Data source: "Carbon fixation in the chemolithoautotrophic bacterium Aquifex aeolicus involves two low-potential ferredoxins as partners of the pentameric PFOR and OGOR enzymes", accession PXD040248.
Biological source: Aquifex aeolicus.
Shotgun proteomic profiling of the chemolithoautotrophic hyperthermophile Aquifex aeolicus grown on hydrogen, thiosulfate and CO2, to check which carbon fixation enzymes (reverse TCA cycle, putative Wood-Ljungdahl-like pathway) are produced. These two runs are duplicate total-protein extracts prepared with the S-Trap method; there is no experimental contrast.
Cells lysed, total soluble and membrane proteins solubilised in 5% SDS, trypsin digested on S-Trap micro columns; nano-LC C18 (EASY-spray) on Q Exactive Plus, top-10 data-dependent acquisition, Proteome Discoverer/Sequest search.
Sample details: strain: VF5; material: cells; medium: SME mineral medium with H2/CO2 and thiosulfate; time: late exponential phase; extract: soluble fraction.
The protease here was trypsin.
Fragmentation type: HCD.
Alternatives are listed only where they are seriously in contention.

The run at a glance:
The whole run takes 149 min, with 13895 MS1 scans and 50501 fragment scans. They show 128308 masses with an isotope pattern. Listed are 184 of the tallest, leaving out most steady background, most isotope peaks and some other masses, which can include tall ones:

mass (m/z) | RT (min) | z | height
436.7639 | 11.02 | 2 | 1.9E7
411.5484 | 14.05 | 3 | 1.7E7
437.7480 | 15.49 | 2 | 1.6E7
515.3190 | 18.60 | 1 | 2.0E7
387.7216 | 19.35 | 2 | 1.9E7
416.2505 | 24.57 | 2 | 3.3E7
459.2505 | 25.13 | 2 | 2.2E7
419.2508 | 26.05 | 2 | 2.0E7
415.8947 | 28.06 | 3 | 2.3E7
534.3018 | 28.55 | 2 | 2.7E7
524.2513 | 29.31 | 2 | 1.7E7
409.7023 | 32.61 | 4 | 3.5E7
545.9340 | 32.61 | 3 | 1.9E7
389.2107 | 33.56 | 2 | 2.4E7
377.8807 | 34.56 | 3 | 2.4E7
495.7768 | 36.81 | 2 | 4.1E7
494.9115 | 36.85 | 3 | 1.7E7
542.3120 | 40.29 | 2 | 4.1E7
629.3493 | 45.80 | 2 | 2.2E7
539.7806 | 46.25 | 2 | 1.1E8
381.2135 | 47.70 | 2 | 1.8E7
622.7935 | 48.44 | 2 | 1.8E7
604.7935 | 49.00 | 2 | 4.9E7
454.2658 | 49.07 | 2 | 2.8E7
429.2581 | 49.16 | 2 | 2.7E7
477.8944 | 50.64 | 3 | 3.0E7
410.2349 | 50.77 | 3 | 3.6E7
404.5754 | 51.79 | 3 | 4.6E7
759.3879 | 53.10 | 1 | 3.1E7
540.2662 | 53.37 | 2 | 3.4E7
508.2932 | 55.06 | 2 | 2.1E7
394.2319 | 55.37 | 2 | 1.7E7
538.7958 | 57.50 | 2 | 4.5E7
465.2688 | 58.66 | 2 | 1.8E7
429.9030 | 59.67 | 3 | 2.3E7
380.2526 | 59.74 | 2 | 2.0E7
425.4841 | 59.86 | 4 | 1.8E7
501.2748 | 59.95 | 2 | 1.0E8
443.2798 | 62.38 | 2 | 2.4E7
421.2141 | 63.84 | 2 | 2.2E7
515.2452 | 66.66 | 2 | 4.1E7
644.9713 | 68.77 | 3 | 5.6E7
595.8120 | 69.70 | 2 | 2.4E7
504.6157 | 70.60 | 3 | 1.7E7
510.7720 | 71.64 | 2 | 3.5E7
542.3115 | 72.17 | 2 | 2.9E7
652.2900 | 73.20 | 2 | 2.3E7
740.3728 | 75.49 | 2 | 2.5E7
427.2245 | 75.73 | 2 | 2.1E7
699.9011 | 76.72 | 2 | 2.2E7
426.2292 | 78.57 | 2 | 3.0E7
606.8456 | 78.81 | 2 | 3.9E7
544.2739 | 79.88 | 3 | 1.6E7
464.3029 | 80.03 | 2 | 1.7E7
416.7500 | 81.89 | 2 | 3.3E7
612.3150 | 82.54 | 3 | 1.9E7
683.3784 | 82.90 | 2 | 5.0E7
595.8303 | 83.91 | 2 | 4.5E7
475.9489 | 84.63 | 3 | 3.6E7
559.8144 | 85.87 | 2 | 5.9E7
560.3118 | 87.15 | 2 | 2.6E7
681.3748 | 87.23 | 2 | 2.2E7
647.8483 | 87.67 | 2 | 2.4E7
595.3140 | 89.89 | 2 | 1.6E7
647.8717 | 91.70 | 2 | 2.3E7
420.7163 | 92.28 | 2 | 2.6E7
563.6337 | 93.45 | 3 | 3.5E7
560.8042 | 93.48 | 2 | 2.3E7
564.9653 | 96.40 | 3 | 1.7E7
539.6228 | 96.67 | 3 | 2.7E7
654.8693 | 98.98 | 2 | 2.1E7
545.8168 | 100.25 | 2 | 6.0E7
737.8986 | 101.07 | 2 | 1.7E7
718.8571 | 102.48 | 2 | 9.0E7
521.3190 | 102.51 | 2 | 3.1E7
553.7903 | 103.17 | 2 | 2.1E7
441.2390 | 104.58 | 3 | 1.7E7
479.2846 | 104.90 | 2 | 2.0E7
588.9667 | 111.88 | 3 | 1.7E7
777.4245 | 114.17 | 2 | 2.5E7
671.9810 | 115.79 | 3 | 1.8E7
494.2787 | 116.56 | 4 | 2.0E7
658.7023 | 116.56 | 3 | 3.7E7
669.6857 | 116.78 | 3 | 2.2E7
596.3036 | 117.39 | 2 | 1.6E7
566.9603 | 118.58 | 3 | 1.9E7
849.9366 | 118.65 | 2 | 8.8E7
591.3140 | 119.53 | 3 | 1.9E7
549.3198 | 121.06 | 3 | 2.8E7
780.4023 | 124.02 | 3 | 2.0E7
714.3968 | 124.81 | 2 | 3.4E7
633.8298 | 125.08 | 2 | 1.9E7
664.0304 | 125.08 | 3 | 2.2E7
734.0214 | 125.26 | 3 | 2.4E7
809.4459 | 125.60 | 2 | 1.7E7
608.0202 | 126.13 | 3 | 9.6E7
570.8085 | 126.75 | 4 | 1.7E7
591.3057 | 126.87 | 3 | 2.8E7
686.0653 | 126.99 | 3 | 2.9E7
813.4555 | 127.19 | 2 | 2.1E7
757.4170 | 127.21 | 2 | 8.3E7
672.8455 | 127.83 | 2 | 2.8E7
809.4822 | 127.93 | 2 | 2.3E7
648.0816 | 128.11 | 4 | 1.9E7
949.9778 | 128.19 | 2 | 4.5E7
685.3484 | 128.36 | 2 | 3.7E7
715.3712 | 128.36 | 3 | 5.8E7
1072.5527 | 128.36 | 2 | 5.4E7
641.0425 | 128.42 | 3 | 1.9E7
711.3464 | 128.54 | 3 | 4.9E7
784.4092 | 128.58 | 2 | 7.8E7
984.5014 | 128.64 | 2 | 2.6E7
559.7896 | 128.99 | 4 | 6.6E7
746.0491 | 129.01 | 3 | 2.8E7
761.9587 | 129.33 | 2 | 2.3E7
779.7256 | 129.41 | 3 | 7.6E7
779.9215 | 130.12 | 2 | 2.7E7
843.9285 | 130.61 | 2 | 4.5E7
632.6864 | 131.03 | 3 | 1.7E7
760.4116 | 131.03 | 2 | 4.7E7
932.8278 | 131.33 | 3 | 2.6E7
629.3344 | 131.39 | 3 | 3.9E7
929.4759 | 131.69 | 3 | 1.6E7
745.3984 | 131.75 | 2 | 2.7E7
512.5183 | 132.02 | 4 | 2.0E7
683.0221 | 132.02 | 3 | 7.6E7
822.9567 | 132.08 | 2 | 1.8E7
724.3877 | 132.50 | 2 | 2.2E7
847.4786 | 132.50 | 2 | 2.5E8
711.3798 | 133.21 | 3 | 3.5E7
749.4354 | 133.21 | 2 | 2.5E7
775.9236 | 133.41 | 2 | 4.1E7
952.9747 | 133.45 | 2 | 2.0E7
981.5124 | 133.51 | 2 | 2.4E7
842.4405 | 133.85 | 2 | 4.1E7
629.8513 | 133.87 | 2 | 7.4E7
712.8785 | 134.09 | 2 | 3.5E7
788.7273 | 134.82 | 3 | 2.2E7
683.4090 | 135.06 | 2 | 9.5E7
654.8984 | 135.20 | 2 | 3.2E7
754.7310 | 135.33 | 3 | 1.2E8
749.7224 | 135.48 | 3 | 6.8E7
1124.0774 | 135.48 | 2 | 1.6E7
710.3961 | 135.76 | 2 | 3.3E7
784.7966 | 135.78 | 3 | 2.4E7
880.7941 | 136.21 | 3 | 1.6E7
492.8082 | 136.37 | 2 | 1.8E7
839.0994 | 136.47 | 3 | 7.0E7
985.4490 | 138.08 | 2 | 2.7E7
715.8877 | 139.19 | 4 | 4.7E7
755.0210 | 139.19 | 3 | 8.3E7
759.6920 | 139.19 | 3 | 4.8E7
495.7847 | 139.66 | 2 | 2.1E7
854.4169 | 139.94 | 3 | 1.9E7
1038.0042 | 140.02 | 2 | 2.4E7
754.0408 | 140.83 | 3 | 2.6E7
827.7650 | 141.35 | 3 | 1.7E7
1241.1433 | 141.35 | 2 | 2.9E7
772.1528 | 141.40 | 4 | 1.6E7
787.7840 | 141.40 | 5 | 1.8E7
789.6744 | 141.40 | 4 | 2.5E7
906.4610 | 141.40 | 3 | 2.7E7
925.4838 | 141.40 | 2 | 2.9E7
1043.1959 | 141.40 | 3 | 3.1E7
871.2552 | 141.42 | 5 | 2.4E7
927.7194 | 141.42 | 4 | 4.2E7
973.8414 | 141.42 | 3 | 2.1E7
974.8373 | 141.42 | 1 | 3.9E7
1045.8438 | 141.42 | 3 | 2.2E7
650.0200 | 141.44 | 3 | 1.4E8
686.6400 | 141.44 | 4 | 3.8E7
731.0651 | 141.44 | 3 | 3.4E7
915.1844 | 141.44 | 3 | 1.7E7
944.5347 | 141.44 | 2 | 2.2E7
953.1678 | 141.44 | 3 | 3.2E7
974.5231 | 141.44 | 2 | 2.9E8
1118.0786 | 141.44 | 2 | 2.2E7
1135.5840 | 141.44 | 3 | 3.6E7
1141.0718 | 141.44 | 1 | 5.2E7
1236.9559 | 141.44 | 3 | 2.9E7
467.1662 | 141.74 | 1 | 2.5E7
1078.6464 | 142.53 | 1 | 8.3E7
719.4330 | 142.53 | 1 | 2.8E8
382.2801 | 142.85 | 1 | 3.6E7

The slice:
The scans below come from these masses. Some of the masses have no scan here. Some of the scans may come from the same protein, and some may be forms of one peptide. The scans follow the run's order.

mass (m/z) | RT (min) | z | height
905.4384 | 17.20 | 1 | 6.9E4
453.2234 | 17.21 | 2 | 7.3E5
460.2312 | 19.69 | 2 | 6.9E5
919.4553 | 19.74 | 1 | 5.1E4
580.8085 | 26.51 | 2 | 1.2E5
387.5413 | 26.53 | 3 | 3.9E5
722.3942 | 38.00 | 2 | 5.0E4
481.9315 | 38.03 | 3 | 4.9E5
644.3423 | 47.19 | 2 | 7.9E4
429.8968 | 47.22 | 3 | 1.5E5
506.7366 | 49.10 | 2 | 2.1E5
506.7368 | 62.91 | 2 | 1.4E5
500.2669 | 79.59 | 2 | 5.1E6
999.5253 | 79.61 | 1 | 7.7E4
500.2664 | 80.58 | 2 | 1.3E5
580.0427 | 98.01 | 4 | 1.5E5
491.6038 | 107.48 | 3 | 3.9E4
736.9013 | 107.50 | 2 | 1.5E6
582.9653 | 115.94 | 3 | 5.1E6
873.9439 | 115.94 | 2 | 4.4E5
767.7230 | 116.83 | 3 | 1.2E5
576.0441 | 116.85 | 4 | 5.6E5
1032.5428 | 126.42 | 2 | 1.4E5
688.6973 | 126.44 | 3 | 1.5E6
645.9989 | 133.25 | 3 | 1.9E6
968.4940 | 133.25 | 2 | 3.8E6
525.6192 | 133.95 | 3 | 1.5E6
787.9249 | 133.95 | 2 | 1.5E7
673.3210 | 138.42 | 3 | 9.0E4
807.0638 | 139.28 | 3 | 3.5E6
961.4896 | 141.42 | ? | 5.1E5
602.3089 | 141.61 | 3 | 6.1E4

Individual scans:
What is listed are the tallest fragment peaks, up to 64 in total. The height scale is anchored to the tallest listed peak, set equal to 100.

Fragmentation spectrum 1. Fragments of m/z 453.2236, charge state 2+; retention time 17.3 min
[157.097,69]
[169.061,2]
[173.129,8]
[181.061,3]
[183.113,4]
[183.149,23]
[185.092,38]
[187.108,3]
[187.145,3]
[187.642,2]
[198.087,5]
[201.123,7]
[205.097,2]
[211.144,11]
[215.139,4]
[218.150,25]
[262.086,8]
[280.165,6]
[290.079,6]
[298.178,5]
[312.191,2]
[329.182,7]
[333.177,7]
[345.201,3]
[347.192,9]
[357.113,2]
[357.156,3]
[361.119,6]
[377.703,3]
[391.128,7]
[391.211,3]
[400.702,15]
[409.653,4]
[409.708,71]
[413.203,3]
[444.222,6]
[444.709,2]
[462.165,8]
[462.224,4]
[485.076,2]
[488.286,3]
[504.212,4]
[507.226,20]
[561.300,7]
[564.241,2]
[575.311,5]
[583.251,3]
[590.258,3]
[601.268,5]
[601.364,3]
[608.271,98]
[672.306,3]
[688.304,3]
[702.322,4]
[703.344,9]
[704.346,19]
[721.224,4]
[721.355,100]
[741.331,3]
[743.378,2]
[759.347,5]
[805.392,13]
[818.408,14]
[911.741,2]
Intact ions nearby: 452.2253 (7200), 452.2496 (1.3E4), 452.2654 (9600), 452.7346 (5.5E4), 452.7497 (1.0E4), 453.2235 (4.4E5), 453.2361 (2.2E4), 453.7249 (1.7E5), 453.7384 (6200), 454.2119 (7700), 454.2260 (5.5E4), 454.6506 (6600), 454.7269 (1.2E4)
Peak identities: a2 at 157.097 | internal PL-CO at 183.149 | b2 at 185.092 | internal LT-CO at 187.145 | y2-NH3 at 201.123 | internal PL at 211.144 | internal LT at 215.139 | y2 at 218.150 | internal TC(cam) at 262.086 | b3-H2O at 280.165 | internal C(cam)E at 290.079 | b3 at 298.178 | internal PLT at 312.191 | y3-H2O at 329.182 | y3 at 347.192 | internal C(cam)EA at 361.119 | internal TC(cam)E at 391.128 | y7-H2O^2+ at 400.702 | y7^2+ at 409.708 | p-H2O^2+ at 444.222 | p-NH3^2+ at 444.709 | internal TC(cam)EA at 462.165 | internal LTC(cam)E at 504.212 | y4 at 507.226 | y5-H2O at 590.258 | internal PLTC(cam)E at 601.268 | y5 at 608.271 | internal PLTC(cam)EA at 672.306 | b6 at 688.304 | y6-H2O at 703.344 | y6 at 721.355 | b7-H2O at 741.331 | y7 at 818.408
Match: SPLTC(cam)EAK [0.99]

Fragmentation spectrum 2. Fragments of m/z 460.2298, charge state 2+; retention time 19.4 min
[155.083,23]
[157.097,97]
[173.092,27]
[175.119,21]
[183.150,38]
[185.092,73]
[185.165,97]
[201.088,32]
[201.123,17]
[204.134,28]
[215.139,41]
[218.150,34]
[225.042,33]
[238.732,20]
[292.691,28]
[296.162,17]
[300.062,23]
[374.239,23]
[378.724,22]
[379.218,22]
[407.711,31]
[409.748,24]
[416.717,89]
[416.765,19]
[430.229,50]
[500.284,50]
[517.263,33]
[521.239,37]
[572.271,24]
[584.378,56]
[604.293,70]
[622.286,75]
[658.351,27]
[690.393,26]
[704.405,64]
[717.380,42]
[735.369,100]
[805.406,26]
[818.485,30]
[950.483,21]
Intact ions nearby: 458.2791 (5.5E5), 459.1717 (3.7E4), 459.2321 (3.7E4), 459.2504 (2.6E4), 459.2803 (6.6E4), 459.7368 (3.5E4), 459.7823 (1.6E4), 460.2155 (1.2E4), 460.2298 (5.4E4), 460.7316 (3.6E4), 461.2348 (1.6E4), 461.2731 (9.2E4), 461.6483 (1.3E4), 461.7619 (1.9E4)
Compared with scan 1, this peptide measures about 14.01 Da heavier. The peaks in common include scan 1's b2 and y2. Moved by the same mass, divided by the ion's charge: that scan's y4 to 521.239, y5 to 622.286, y6 to 735.369, y7^2+ to 416.717.
Peak identities: a2 at 157.097 | b2 at 185.092 | y2-NH3 at 201.123 | y2 at 218.150 | y7-H2O^2+ at 407.711 | y7^2+ at 416.717 | y4 at 521.239 | y5 at 622.286 | y6 at 735.369
Match: SPLTC(pam)EAK [0.75]; or none of these [0.25]

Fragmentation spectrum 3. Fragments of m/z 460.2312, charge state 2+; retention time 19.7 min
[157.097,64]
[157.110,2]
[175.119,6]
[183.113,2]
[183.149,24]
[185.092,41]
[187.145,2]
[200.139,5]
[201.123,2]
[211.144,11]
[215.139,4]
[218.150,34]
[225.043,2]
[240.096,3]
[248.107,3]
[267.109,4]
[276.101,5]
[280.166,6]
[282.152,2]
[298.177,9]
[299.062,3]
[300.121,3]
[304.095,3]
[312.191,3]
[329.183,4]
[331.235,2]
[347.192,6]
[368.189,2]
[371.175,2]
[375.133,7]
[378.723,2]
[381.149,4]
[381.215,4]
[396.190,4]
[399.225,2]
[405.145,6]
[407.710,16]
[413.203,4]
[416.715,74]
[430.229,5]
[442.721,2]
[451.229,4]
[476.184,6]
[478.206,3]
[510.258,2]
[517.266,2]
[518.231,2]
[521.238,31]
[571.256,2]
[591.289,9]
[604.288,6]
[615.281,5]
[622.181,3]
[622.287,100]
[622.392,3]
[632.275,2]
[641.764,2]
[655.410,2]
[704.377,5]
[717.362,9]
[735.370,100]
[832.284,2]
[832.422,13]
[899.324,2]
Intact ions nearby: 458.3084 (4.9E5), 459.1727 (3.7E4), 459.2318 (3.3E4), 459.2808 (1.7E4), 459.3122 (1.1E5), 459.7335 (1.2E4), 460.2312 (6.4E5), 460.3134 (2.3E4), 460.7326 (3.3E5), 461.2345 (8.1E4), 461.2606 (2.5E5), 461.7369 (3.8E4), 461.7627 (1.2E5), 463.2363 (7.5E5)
Against scan 1, the neutral mass is about 14.02 Da heavier. The peaks in common include scan 1's b2, b3, y2 and y3. Shifted by that mass, divided by the ion's charge: scan 1's y4 to 521.238, y5 to 622.287, y6 to 735.370, y7 to 832.422, y7^2+ to 416.715.
Peak identities: a2 at 157.097 | internal PL-CO at 183.149 | b2 at 185.092 | internal LT-CO at 187.145 | y2-H2O at 200.139 | y2-NH3 at 201.123 | internal PL at 211.144 | internal LT at 215.139 | y2 at 218.150 | internal TC(pam)-CO at 248.107 | internal TC(pam) at 276.101 | b3-H2O at 280.166 | b3 at 298.177 | internal C(pam)E at 304.095 | internal PLT at 312.191 | y3-H2O at 329.183 | y3 at 347.192 | y6^2+ at 368.189 | internal C(pam)EA at 375.133 | b4-H2O at 381.215 | b4 at 399.225 | internal TC(pam)E at 405.145 | y7-H2O^2+ at 407.710 | y7^2+ at 416.715 | p-H2O^2+ at 451.229 | internal TC(pam)EA at 476.184 | internal LTC(pam)E at 518.231 | y4 at 521.238 | internal PLTC(pam)E at 615.281 | y5 at 622.287 | y6-H2O at 717.362 | y6 at 735.370 | y7 at 832.422
Match: SPLTC(pam)EAK [0.90]

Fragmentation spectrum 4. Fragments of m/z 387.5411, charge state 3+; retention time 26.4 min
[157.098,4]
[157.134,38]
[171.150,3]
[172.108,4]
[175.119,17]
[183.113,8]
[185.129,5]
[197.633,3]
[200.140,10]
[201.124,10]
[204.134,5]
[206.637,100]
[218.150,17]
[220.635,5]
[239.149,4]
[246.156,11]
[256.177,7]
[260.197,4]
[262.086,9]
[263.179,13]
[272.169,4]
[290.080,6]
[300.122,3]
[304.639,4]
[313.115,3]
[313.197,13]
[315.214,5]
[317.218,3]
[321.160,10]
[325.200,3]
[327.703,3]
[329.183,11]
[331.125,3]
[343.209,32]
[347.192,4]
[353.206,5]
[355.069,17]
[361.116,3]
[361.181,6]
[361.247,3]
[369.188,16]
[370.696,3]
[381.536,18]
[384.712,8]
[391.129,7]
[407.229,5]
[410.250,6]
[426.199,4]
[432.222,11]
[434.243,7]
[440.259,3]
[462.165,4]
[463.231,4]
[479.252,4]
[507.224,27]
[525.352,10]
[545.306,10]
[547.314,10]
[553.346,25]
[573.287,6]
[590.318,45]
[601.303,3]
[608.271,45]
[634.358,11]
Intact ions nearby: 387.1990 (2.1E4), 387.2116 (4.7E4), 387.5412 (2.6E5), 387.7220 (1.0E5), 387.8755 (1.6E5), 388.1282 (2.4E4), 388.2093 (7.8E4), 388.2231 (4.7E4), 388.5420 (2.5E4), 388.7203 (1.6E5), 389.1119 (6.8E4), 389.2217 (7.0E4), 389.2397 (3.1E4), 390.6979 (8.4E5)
Against scan 1, this peptide measures about 255.17 Da heavier. Shared peaks include scan 1's y2, y3, y4 and y5. Shifted by that mass: scan 1's b2 to 440.259 (b4 here), b3 to 553.346 (b5 here).
Peak identities: b3^2+ at 172.108 | y2-H2O at 200.140 | y2-NH3 at 201.124 | y2 at 218.150 | b4^2+ at 220.635 | b2-NH3 at 239.149 | b2 at 256.177 | y5^2+ at 304.639 | a3 at 315.214 | b3-H2O at 325.200 | b6^2+ at 327.703 | y3-H2O at 329.183 | b3 at 343.209 | y3 at 347.192 | internal C(cam)EA at 361.116 | y6^2+ at 361.181 | p-H2O^3+ at 381.536 | internal TC(cam)E at 391.129 | b4 at 440.259 | internal TC(cam)EA at 462.165 | b8-H2O^2+ at 463.231 | y4 at 507.224 | a5 at 525.352 | b5 at 553.346 | y5 at 608.271
Match: VRSPLTC(cam)EAK [0.99]

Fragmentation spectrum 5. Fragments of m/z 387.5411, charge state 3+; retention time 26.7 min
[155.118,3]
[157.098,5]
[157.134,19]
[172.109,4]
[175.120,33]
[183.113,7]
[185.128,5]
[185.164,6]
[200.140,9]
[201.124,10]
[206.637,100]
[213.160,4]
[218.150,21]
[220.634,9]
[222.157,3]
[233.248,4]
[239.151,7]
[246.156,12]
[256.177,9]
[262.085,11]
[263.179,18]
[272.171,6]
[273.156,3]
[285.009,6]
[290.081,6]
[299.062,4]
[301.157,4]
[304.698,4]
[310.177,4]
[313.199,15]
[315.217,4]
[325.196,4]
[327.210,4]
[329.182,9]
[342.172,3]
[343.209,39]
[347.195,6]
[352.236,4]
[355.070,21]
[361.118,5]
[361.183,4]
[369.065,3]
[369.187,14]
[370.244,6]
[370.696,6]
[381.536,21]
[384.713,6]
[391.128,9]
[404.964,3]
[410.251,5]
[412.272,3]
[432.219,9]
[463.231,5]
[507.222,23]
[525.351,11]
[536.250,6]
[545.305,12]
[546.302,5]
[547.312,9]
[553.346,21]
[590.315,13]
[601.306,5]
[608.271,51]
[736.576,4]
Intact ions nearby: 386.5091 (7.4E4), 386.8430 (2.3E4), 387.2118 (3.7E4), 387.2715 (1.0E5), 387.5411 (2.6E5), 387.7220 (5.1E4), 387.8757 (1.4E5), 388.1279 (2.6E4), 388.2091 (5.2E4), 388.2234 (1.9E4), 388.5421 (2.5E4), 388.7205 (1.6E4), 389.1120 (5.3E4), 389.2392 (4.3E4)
Same precursor as scan 4 and at about the same time. Recurring here: that scan's b3^2+, b4^2+, b5, y2, y3, y4, y5 and y6^2+.
Peak identities: b3^2+ at 172.109 | y2-H2O at 200.140 | y2-NH3 at 201.124 | y2 at 218.150 | b4^2+ at 220.634 | b2-NH3 at 239.151 | b2 at 256.177 | a3 at 315.217 | b3-H2O at 325.196 | y3-H2O at 329.182 | b3 at 343.209 | y3 at 347.195 | internal C(cam)EA at 361.118 | y6^2+ at 361.183 | p-H2O^3+ at 381.536 | internal TC(cam)E at 391.128 | b8-H2O^2+ at 463.231 | y4 at 507.222 | a5 at 525.351 | b5 at 553.346 | y5 at 608.271
Match: VRSPLTC(cam)EAK [0.99]

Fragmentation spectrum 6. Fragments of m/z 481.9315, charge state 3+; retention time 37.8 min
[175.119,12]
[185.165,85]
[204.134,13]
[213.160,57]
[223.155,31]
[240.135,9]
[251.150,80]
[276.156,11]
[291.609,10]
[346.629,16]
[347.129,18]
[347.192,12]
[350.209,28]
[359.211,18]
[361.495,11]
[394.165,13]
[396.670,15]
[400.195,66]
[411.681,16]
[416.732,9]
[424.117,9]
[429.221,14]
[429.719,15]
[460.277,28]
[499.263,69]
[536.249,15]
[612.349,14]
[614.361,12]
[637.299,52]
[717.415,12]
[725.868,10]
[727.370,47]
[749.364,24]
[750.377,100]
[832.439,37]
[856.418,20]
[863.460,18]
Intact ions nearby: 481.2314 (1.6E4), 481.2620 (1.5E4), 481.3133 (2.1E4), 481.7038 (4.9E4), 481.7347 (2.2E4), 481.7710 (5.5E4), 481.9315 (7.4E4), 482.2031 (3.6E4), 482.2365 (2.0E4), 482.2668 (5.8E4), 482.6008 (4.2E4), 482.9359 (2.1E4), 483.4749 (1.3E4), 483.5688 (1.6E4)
Peak identities: y2 at 276.156 | y3 at 347.192 | y6-H2O^2+ at 350.209 | y6^2+ at 359.211 | b3 at 400.195 | y4 at 460.277 | b4 at 499.263 | b5 at 612.349 | y6 at 717.415 | b6 at 727.370 | y7 at 832.439 | b7 at 856.418
Match: RNEVIDEKLAEK [0.99]

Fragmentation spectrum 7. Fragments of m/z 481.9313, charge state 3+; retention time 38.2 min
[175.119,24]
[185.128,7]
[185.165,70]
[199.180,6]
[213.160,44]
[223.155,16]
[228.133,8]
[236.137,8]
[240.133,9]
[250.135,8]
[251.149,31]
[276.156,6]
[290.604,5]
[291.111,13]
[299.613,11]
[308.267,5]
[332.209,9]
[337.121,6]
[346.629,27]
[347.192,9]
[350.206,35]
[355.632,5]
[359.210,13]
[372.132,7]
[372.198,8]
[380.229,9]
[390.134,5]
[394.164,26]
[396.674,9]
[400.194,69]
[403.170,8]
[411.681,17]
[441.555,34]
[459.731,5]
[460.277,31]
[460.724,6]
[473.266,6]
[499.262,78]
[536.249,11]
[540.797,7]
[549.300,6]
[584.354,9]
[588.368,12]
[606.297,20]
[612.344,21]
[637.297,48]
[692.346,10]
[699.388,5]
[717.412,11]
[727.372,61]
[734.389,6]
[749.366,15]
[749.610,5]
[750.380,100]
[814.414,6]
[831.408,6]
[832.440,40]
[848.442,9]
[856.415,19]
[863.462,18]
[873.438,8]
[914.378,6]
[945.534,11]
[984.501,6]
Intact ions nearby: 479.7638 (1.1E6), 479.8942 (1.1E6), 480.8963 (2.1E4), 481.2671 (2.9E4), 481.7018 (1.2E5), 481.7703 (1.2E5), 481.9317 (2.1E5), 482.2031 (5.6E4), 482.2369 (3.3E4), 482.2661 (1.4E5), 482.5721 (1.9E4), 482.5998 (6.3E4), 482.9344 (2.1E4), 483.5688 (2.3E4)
Same precursor as scan 6 and at about the same time. Shared peaks include scan 6's b6, b7, y2, y3, y4, y6, y6^2+ and y7.
Peak identities: b4^2+ at 250.135 | y2 at 276.156 | y3 at 347.192 | y6-H2O^2+ at 350.206 | y6^2+ at 359.210 | a3 at 372.198 | b3 at 400.194 | y4 at 460.277 | y8^2+ at 473.266 | b4 at 499.262 | b9^2+ at 549.300 | a5 at 584.354 | y5 at 588.368 | b5 at 612.344 | y6 at 717.412 | b6 at 727.372 | y7 at 832.440 | b7 at 856.415 | b8 at 984.501
Match: RNEVIDEKLAEK [0.99]

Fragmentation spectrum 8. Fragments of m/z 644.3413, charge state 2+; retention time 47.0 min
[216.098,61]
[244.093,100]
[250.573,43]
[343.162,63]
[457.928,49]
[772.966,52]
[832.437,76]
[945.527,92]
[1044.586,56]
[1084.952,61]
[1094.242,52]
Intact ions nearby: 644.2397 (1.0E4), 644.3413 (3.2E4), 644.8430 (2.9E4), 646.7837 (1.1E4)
Compared with scan 7, this peptide measures about 156.10 Da lighter. The peaks in common include that scan's y7. Shifted by that mass: that scan's b3 to 244.093 (b2 here), b4 to 343.162 (b3 here).
Peak identities: a2 at 216.098 | b2 at 244.093 | b3 at 343.162 | y7 at 832.437 | y8 at 945.527 | y9 at 1044.586
Match: NEVIDEKLAEK [0.90]

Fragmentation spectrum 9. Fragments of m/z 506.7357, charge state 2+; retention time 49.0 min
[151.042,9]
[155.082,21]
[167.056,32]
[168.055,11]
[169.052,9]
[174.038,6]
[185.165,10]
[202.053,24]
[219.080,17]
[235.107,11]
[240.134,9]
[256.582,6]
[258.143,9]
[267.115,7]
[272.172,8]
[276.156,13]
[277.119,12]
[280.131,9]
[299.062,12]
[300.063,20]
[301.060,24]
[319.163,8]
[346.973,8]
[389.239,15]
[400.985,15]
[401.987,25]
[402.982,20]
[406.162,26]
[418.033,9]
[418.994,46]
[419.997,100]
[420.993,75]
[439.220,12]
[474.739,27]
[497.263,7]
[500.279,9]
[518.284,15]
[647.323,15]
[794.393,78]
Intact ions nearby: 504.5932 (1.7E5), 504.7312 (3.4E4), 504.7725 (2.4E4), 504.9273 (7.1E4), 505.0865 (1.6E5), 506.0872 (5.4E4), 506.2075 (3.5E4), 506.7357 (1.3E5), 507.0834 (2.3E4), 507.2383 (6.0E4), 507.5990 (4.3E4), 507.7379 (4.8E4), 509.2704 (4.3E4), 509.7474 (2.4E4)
Peak identities: b2-CH4SO at 155.082 | b2 at 219.080 | y2-H2O at 258.143 | y2 at 276.156 | y3 at 389.239 | internal FEE at 406.162 | p-CH4SO^2+ at 474.739 | y4 at 518.284 | y5 at 647.323 | y6 at 794.393
Match: AM(ox)FEEIEK [0.99]

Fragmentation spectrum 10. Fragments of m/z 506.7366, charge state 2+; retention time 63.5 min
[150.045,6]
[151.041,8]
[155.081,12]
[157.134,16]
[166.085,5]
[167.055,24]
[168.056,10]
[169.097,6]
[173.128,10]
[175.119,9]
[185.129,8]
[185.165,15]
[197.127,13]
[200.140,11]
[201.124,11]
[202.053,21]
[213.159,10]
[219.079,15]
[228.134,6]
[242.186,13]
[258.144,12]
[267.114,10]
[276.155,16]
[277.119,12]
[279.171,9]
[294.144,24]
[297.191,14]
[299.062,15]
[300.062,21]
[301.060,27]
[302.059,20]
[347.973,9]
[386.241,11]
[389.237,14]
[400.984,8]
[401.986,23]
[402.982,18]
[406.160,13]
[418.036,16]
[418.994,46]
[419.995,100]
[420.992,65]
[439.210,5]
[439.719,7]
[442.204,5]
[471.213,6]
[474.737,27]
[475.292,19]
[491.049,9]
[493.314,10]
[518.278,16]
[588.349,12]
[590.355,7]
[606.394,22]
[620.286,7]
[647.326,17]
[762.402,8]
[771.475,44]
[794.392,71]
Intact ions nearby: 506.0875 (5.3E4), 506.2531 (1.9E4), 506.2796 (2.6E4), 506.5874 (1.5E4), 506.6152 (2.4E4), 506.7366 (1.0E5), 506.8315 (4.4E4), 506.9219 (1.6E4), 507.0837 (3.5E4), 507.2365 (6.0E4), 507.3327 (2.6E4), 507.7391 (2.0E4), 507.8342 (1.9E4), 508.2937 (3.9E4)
The same precursor as scan 9, but 14 min later. Recurring here: scan 9's b2, y2, y3, y4, y5 and y6.
Peak identities: b2-CH4SO at 155.081 | b2 at 219.079 | y2-H2O at 258.144 | y2 at 276.155 | y3 at 389.237 | y7^2+ at 471.213 | p-CH4SO^2+ at 474.737 | y4 at 518.278 | y5 at 647.326 | y6 at 794.392
Match: AM(ox)FEEIEK [0.99]

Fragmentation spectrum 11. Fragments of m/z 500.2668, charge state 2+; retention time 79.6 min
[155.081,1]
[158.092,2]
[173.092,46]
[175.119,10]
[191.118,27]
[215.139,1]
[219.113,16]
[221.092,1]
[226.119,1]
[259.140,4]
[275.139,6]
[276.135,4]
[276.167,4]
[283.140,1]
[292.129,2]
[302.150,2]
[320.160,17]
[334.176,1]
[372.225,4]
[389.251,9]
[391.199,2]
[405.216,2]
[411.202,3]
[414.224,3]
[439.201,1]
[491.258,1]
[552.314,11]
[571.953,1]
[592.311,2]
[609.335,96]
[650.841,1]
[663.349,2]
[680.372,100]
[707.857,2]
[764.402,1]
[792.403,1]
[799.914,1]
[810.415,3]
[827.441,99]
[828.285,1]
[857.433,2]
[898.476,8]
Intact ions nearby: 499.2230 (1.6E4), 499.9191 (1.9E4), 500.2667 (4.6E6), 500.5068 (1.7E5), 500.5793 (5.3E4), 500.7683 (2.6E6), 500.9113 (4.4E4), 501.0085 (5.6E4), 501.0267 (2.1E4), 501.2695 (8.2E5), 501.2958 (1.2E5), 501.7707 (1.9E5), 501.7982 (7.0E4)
Peak identities: b2-H2O at 155.081 | y1-NH3 at 158.092 | b2 at 173.092 | y1 at 175.119 | internal AF-CO at 191.118 | internal LT at 215.139 | internal AF at 219.113 | internal GY at 221.092 | y2-NH3 at 259.140 | internal FAG at 276.135 | y2 at 276.167 | internal AGY at 292.129 | b3-H2O at 302.150 | b3 at 320.160 | internal GYL at 334.176 | y3-NH3 at 372.225 | y3 at 389.251 | b4 at 391.199 | y7-H2O^2+ at 405.216 | y7^2+ at 414.224 | internal FAGY at 439.201 | p-H2O^2+ at 491.258 | y4 at 552.314 | y5-NH3 at 592.311 | y5 at 609.335 | y6-NH3 at 663.349 | y6 at 680.372 | y7-NH3 at 810.415 | y7 at 827.441 | y8 at 898.476
Match: TAFAGYLTR [0.99]

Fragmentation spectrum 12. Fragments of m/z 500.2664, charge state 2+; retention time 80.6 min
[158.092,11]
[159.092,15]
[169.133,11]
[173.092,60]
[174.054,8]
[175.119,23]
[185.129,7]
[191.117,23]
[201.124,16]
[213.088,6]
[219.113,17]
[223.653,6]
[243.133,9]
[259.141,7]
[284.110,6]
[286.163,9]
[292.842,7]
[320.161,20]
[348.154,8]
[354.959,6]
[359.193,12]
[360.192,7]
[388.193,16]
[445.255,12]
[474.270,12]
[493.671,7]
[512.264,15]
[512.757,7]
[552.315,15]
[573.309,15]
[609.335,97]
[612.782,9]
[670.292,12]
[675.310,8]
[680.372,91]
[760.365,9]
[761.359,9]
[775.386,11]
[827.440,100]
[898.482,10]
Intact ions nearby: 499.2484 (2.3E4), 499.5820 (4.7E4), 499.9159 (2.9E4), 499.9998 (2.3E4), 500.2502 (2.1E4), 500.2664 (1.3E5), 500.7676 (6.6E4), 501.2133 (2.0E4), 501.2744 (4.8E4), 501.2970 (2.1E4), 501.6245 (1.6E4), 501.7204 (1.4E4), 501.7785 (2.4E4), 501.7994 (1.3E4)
The same precursor as scan 11. The peaks in common include that scan's b2, b3, y1, y4, y5, y6, y7 and y8.
Peak identities: y1-NH3 at 158.092 | b2 at 173.092 | y1 at 175.119 | internal AF-CO at 191.117 | internal AF at 219.113 | y2-NH3 at 259.141 | b3 at 320.161 | y4 at 552.315 | y5 at 609.335 | y6 at 680.372 | y7 at 827.440 | y8 at 898.482
Match: TAFAGYLTR [0.99]

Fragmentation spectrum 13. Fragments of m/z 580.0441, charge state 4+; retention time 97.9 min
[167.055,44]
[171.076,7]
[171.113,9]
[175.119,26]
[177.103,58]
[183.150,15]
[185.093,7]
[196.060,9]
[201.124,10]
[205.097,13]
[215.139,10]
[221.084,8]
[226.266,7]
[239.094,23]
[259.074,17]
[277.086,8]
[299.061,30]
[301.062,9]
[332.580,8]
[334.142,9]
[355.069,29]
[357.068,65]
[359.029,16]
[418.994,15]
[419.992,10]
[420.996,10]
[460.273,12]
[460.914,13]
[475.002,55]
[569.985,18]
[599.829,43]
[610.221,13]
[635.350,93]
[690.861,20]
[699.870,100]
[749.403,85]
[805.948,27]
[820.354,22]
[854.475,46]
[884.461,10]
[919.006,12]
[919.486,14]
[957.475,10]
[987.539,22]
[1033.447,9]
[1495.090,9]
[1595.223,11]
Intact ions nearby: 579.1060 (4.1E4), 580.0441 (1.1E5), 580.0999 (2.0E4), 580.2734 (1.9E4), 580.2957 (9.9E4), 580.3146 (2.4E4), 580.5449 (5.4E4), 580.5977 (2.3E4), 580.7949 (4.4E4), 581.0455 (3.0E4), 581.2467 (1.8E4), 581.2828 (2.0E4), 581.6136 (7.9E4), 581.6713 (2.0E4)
Peak identities: y1 at 175.119 | a2 at 177.103 | b2 at 205.097 | internal EM(ox)-H2O at 259.074 | internal EM(ox) at 277.086 | b3 at 334.142 | y15^3+ at 569.985 | y10^2+ at 599.829 | b5 at 610.221 | y11^2+ at 635.350 | y12-H2O^2+ at 690.861 | y12^2+ at 699.870 | y13^2+ at 749.403 | y14^2+ at 805.948 | b7 at 820.354 | y15^2+ at 854.475
Match: GFEM(ox)EPIVEAGEERVPLKDR [0.99]

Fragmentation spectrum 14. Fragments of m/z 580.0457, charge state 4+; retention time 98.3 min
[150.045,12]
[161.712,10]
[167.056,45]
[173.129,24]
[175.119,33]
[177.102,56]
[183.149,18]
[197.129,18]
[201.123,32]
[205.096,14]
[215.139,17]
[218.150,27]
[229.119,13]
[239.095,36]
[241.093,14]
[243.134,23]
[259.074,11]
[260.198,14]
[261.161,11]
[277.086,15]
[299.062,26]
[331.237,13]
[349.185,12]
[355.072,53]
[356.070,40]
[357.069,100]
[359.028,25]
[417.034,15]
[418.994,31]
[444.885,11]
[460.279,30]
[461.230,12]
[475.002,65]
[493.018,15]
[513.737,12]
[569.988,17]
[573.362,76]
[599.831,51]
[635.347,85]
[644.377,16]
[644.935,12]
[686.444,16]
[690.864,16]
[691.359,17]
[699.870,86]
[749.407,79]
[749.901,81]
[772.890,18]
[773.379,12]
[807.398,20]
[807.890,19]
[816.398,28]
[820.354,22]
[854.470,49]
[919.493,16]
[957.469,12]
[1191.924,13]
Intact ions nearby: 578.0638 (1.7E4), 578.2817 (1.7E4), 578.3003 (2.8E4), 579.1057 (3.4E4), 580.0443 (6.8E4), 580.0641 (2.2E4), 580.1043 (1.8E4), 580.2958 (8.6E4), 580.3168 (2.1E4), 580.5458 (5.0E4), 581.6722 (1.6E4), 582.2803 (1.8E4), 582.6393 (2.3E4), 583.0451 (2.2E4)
The same precursor as scan 13 and at about the same time. Shared peaks include that scan's b7, y1, y10^2+, y11^2+, y12^2+, y13^2+, y15^2+ and y15^3+.
Peak identities: y1 at 175.119 | a2 at 177.102 | b2 at 205.096 | y15^3+ at 569.988 | y10^2+ at 599.831 | y11^2+ at 635.347 | y12-H2O^2+ at 690.864 | y12-NH3^2+ at 691.359 | y12^2+ at 699.870 | y13^2+ at 749.407 | b7 at 820.354 | y15^2+ at 854.470
Match: GFEM(ox)EPIVEAGEERVPLKDR [0.90]

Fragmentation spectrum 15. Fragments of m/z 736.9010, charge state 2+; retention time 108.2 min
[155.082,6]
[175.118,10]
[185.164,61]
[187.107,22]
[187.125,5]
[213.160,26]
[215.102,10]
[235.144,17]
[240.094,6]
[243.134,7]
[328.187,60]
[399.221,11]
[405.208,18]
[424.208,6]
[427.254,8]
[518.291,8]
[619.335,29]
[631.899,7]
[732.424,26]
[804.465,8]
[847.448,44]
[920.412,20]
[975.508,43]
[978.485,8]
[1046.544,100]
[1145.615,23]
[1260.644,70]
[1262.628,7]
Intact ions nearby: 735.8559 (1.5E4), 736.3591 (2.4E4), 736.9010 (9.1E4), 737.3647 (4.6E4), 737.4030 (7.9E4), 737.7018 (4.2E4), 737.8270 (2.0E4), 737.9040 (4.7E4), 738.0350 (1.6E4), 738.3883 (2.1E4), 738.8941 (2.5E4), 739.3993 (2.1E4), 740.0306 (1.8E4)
Peak identities: y1 at 175.118 | a2 at 185.164 | internal VD-CO at 187.107 | b2 at 213.160 | internal VD at 215.102 | b3 at 328.187 | y3 at 405.208 | b4 at 427.254 | y4 at 518.291 | y5 at 619.335 | y6 at 732.424 | y7 at 847.448 | y8 at 975.508 | y9 at 1046.544 | y10 at 1145.615 | y11 at 1260.644
Match: LVDVAQDITITER [0.99]

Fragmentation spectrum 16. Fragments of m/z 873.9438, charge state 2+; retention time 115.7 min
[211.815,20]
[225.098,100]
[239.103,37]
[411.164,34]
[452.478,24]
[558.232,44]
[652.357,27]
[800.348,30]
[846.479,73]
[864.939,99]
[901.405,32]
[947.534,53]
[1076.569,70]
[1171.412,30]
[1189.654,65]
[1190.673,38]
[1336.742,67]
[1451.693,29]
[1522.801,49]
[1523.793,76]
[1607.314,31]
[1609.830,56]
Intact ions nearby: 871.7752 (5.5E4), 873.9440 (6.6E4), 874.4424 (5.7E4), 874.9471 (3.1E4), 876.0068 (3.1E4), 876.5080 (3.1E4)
Peak identities: b2 at 225.098 | b4 at 411.164 | b5 at 558.232 | b7 at 800.348 | y7 at 846.479 | p-H2O^2+ at 864.939 | b8 at 901.405 | y8 at 947.534 | y9 at 1076.569 | y10 at 1189.654 | y11 at 1336.742 | y13 at 1522.801 | y13 isotope at 1523.793 | y14 at 1609.830
Match: HSGEFIETPIISNFR [0.99]

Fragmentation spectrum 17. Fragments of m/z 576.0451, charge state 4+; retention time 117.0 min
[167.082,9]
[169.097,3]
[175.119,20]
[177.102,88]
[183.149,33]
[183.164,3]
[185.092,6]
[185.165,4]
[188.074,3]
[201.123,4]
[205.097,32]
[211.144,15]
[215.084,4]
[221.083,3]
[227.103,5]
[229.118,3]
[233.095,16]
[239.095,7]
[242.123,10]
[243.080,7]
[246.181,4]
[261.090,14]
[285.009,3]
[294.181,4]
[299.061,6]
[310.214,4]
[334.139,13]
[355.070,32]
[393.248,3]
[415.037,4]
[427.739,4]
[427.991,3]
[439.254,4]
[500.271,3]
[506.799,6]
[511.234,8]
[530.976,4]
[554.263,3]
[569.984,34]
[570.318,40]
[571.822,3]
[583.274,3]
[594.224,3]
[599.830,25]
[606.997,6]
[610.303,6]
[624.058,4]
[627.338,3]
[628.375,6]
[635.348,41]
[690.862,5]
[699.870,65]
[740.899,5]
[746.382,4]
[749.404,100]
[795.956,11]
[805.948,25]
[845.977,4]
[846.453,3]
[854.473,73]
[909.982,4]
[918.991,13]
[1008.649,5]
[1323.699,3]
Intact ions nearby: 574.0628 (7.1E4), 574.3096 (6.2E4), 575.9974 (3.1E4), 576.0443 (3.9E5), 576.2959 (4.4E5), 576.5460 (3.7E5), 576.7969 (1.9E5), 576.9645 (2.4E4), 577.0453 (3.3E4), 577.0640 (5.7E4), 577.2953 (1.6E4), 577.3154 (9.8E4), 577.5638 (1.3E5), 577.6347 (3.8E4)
Against scan 13, the neutral mass is about 16.00 Da lighter. The peaks in common include that scan's y1, y10^2+, y11^2+, y12^2+, y13^2+, y14^2+, y15^2+ and y15^3+. Moved by the same mass: that scan's b5 to 594.224.
Peak identities: y1 at 175.119 | a2 at 177.102 | internal PI-CO at 183.149 | internal VE-CO at 201.123 | b2 at 205.097 | internal PI at 211.144 | internal EP at 227.103 | internal VE at 229.118 | internal EM-CO at 233.095 | internal EM-H2O at 243.080 | internal EM at 261.090 | internal PIV at 310.214 | b3 at 334.139 | internal EPIV at 439.254 | y8^2+ at 506.799 | y15^3+ at 569.984 | y15^3+ isotope at 570.318 | b5 at 594.224 | y10^2+ at 599.830 | y5 at 628.375 | y11^2+ at 635.348 | y12-H2O^2+ at 690.862 | y12^2+ at 699.870 | y13^2+ at 749.404 | y14^2+ at 805.948 | y15^2+ at 854.473 | y16-H2O^2+ at 909.982 | y16^2+ at 918.991
Match: GFEMEPIVEAGEERVPLKDR [0.99]

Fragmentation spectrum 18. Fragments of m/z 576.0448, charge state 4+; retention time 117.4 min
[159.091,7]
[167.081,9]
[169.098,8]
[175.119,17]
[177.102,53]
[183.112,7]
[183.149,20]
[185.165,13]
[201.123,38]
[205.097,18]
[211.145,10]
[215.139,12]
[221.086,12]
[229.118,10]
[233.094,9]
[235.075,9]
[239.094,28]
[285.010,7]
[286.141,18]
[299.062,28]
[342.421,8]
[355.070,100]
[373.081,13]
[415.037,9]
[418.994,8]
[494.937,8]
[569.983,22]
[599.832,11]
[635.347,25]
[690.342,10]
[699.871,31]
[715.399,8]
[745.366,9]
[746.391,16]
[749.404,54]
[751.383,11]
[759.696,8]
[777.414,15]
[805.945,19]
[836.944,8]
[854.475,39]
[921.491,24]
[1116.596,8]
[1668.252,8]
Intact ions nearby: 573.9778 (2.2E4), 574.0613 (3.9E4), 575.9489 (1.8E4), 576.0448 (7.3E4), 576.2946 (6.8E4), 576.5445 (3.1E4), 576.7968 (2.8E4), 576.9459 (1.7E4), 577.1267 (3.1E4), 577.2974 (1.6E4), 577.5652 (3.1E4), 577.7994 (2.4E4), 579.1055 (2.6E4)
The same precursor as scan 17 and at about the same time. Shared peaks include that scan's y1, y10^2+, y11^2+, y12^2+, y13^2+, y14^2+, y15^2+ and y15^3+.
Peak identities: y1 at 175.119 | a2 at 177.102 | b2 at 205.097 | y15^3+ at 569.983 | y10^2+ at 599.832 | y11^2+ at 635.347 | y12^2+ at 699.871 | y13^2+ at 749.404 | y14^2+ at 805.945 | y15^2+ at 854.475
Match: GFEMEPIVEAGEERVPLKDR [0.90]

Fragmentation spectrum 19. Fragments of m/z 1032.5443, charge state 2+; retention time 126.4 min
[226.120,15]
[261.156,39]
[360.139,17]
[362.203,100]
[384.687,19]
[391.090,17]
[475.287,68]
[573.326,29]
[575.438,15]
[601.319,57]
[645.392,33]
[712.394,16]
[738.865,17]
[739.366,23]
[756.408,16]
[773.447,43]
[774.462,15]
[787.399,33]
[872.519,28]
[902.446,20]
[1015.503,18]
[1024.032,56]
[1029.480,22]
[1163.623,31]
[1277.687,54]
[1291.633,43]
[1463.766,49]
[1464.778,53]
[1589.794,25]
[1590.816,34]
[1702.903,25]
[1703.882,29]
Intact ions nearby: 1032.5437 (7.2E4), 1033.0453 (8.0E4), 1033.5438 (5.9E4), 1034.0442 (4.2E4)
Peak identities: y2 at 261.156 | internal TEE at 360.139 | y3 at 362.203 | y4 at 475.287 | y10-H2O^2+ at 573.326 | b5 at 601.319 | y6 at 645.392 | b12^2+ at 738.865 | b12^2+ isotope at 739.366 | y7 at 773.447 | b6 at 787.399 | y8 at 872.519 | p-NH3^2+ at 1024.032 | y11 at 1277.687 | b10 at 1291.633 | y12 at 1463.766 | y12 isotope at 1464.778 | b13 at 1589.794
Match: KTEEIWNQYVQGIITNK [0.99]

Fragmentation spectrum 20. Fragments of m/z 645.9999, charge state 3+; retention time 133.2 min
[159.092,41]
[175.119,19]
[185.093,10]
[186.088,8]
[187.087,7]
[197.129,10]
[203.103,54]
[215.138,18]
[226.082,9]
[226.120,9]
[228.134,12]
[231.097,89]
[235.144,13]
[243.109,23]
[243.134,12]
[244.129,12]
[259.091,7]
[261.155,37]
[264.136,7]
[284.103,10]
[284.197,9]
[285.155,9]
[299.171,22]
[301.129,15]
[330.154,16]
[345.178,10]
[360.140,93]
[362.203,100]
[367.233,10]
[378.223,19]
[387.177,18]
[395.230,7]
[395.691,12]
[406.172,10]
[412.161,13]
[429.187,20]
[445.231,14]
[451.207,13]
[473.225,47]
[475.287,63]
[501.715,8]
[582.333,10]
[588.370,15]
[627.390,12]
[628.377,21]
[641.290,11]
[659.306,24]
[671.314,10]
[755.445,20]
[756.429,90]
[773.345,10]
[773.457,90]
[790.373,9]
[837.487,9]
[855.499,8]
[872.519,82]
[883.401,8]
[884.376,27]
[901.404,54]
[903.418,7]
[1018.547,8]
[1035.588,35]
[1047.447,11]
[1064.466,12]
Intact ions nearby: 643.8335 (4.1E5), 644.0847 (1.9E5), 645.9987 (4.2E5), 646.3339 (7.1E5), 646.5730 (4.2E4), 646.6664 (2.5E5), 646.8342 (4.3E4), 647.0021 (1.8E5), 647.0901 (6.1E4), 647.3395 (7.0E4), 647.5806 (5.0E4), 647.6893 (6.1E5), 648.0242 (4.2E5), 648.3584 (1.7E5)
Against scan 19, this peptide measures about 128.10 Da lighter. The peaks in common include scan 19's y2, y3, y4, y7 and y8. Moved by the same mass: that scan's b5 to 473.225 (b4 here), b6 to 659.306 (b5 here).
Peak identities: immonium W at 159.092 | internal QG at 186.088 | internal IT-H2O at 197.129 | a2 at 203.103 | internal IT at 215.138 | internal VQ at 228.134 | b2 at 231.097 | internal NQ at 243.109 | internal EI at 243.134 | y2-NH3 at 244.129 | internal EE at 259.091 | y2 at 261.155 | internal GII at 284.197 | internal VQG at 285.155 | internal QGI at 299.171 | internal WN at 301.129 | y3-NH3 at 345.178 | b3 at 360.140 | y3 at 362.203 | y7-H2O^2+ at 378.223 | internal NQY at 406.172 | internal WNQ at 429.187 | a4 at 445.231 | b4 at 473.225 | y4 at 475.287 | y5 at 588.370 | b5-H2O at 641.290 | b5 at 659.306 | y7-H2O at 755.445 | y7-NH3 at 756.429 | b6 at 773.345 | y7 at 773.457 | y8-NH3 at 855.499 | y8 at 872.519 | b7-H2O at 883.401 | b7-NH3 at 884.376 | b7 at 901.404 | y9-NH3 at 1018.547 | y9 at 1035.588 | b8-NH3 at 1047.447 | b8 at 1064.466
Match: TEEIWNQYVQGIITNK [0.99]

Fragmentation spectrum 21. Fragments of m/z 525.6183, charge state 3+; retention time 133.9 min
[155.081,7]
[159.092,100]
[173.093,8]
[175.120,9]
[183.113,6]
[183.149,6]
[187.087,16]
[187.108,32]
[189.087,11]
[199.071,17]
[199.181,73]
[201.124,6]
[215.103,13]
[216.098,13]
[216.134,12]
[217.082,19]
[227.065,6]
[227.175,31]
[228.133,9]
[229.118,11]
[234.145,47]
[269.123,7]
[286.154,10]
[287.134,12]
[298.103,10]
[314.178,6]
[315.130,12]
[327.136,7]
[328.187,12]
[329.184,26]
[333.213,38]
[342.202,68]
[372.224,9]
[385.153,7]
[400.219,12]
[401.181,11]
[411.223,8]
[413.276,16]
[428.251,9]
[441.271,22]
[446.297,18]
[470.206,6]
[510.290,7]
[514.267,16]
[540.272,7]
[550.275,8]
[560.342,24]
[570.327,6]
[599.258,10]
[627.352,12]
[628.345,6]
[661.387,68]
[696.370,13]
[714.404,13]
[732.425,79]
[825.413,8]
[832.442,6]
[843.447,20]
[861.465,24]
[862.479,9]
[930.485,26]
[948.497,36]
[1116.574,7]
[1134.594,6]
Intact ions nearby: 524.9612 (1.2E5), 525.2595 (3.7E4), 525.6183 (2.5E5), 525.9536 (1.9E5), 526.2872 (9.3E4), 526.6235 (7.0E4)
Peak identities: internal AT-H2O at 155.081 | immonium W at 159.092 | internal AT at 173.093 | internal VS at 187.108 | internal SE-CO at 189.087 | internal SE-H2O at 199.071 | a2 at 199.181 | internal ID-CO at 201.124 | internal DV at 215.103 | internal TN at 216.098 | y2-H2O at 216.134 | internal SE at 217.082 | b2 at 227.175 | internal NL at 228.133 | internal ID at 229.118 | y2 at 234.145 | internal ATN-H2O at 269.123 | internal VW at 286.154 | internal ATN at 287.134 | internal IDV at 328.187 | internal TNL at 329.184 | y3 at 333.213 | b3 at 342.202 | internal ATNL at 400.219 | internal DVW at 401.181 | a4 at 413.276 | internal TNLV at 428.251 | b4 at 441.271 | y4 at 446.297 | internal IDVW at 514.267 | y5 at 560.342 | b5 at 627.352 | y6 at 661.387 | b6-H2O at 696.370 | y7 at 732.425 | b7-H2O at 825.413 | y8 at 861.465 | y9-H2O at 930.485 | y9 at 948.497 | y10-H2O at 1116.574
Match: IIDVWSEATNLVSK [0.99]

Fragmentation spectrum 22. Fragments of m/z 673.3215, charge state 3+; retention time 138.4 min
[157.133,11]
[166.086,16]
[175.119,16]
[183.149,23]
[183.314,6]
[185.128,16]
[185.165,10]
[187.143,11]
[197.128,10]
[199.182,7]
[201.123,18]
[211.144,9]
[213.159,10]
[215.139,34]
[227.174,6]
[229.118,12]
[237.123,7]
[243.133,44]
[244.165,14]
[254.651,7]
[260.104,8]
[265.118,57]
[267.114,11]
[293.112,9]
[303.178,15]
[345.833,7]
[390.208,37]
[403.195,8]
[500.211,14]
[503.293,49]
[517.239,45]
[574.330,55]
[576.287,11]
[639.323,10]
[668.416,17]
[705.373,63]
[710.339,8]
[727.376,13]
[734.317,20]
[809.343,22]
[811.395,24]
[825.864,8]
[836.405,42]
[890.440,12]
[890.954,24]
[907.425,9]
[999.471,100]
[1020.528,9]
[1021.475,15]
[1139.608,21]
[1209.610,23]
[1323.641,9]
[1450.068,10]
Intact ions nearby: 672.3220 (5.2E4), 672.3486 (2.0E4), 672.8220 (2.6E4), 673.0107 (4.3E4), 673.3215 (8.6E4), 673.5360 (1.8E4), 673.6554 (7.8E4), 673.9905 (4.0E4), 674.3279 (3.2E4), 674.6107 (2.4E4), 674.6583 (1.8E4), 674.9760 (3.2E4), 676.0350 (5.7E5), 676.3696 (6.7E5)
Peak identities: internal AI-CO at 157.133 | y1 at 175.119 | internal PI-CO at 183.149 | internal AI at 185.128 | internal IS at 201.123 | internal PI at 211.144 | a2 at 265.118 | b2 at 293.112 | y3 at 303.178 | y4 at 390.208 | internal PGTF at 403.195 | y5 at 503.293 | internal PGTFN at 517.239 | y6 at 574.330 | y7 at 705.373 | b7 at 809.343 | y8 at 836.405 | y9 at 999.471 | y11 at 1209.610 | y12 at 1323.641
Match: EYPGTFNPIYMMAISGAR [0.99]

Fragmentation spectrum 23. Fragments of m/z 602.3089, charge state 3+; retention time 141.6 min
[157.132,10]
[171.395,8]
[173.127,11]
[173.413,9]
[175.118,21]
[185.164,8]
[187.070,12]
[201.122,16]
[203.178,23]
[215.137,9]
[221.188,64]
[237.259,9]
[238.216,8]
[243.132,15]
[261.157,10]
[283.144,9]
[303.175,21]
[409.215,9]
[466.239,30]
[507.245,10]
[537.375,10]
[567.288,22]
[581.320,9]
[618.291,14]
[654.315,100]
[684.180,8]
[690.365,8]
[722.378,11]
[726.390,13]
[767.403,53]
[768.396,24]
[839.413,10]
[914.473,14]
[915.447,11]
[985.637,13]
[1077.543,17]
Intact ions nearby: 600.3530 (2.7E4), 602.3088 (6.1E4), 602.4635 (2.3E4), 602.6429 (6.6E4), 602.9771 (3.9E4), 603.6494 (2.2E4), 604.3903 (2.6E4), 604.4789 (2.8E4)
Peak identities: internal LS-CO at 173.127 | y1 at 175.118 | b2 at 187.070 | internal LS at 201.122 | internal LE-CO at 215.137 | internal LE at 243.132 | internal FI at 261.157 | y3 at 303.175 | y4 at 466.239 | y5 at 567.288 | b6-H2O at 581.320 | y6 at 654.315 | y7 at 767.403 | y8 at 914.473 | y9 at 1077.543
Match: EGLSVLEYFISTYGAR [0.99]

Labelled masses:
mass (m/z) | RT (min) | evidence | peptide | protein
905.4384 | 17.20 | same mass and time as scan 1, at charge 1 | SPLTC(cam)EAK | rpoC
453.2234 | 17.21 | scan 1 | SPLTC(cam)EAK | rpoC
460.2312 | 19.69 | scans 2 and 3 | SPLTC(pam)EAK | rpoC
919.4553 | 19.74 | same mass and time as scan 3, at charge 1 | SPLTC(pam)EAK | rpoC
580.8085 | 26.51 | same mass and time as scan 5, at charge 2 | VRSPLTC(cam)EAK | rpoC
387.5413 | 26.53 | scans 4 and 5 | VRSPLTC(cam)EAK | rpoC
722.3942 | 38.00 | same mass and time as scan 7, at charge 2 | RNEVIDEKLAEK | rpoC
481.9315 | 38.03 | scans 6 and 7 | RNEVIDEKLAEK | rpoC
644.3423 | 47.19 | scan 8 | NEVIDEKLAEK | rpoC
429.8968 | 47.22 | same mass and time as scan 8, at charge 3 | NEVIDEKLAEK | rpoC
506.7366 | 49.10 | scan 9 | AM(ox)FEEIEK | rpoC
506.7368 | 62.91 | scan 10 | AM(ox)FEEIEK | rpoC
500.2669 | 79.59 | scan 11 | TAFAGYLTR | rpoC
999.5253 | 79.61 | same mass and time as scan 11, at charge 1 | TAFAGYLTR | rpoC
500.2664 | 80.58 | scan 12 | TAFAGYLTR | rpoC
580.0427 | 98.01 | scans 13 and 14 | GFEM(ox)EPIVEAGEERVPLKDR | rpoC
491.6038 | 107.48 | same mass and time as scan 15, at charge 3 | LVDVAQDITITER | rpoC
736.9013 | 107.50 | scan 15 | LVDVAQDITITER | rpoC
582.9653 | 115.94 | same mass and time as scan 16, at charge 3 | HSGEFIETPIISNFR | rpoC
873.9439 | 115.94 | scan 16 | HSGEFIETPIISNFR | rpoC
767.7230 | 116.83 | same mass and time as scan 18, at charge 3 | GFEMEPIVEAGEERVPLKDR | rpoC
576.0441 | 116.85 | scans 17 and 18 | GFEMEPIVEAGEERVPLKDR | rpoC
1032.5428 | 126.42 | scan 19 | KTEEIWNQYVQGIITNK | rpoC
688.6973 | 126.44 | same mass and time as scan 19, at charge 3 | KTEEIWNQYVQGIITNK | rpoC
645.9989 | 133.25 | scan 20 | TEEIWNQYVQGIITNK | rpoC
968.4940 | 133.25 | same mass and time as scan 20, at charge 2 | TEEIWNQYVQGIITNK | rpoC
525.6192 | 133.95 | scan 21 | IIDVWSEATNLVSK | rpoC
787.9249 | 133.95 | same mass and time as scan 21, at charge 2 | IIDVWSEATNLVSK | rpoC
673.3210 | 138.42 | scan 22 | EYPGTFNPIYMMAISGAR | rpoC
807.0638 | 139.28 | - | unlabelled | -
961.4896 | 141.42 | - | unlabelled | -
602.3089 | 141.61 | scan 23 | EGLSVLEYFISTYGAR | rpoC

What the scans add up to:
- Scans 1, 3, 4, 5, 6, 7, 8, 9, 10, 11, 12, 13, 14, 15, 16, 17, 18, 19, 20, 21, 22 and 23: 14 peptides of DNA-directed RNA polymerase subunit beta' (rpoC, O67763). These scans cover residues 776-792, 798-819, 828-845, 864-894, 904-912, 914-926, 933-952, 974-985 and 996-1005 of its 1574 residues. Scan 2 may belong here too.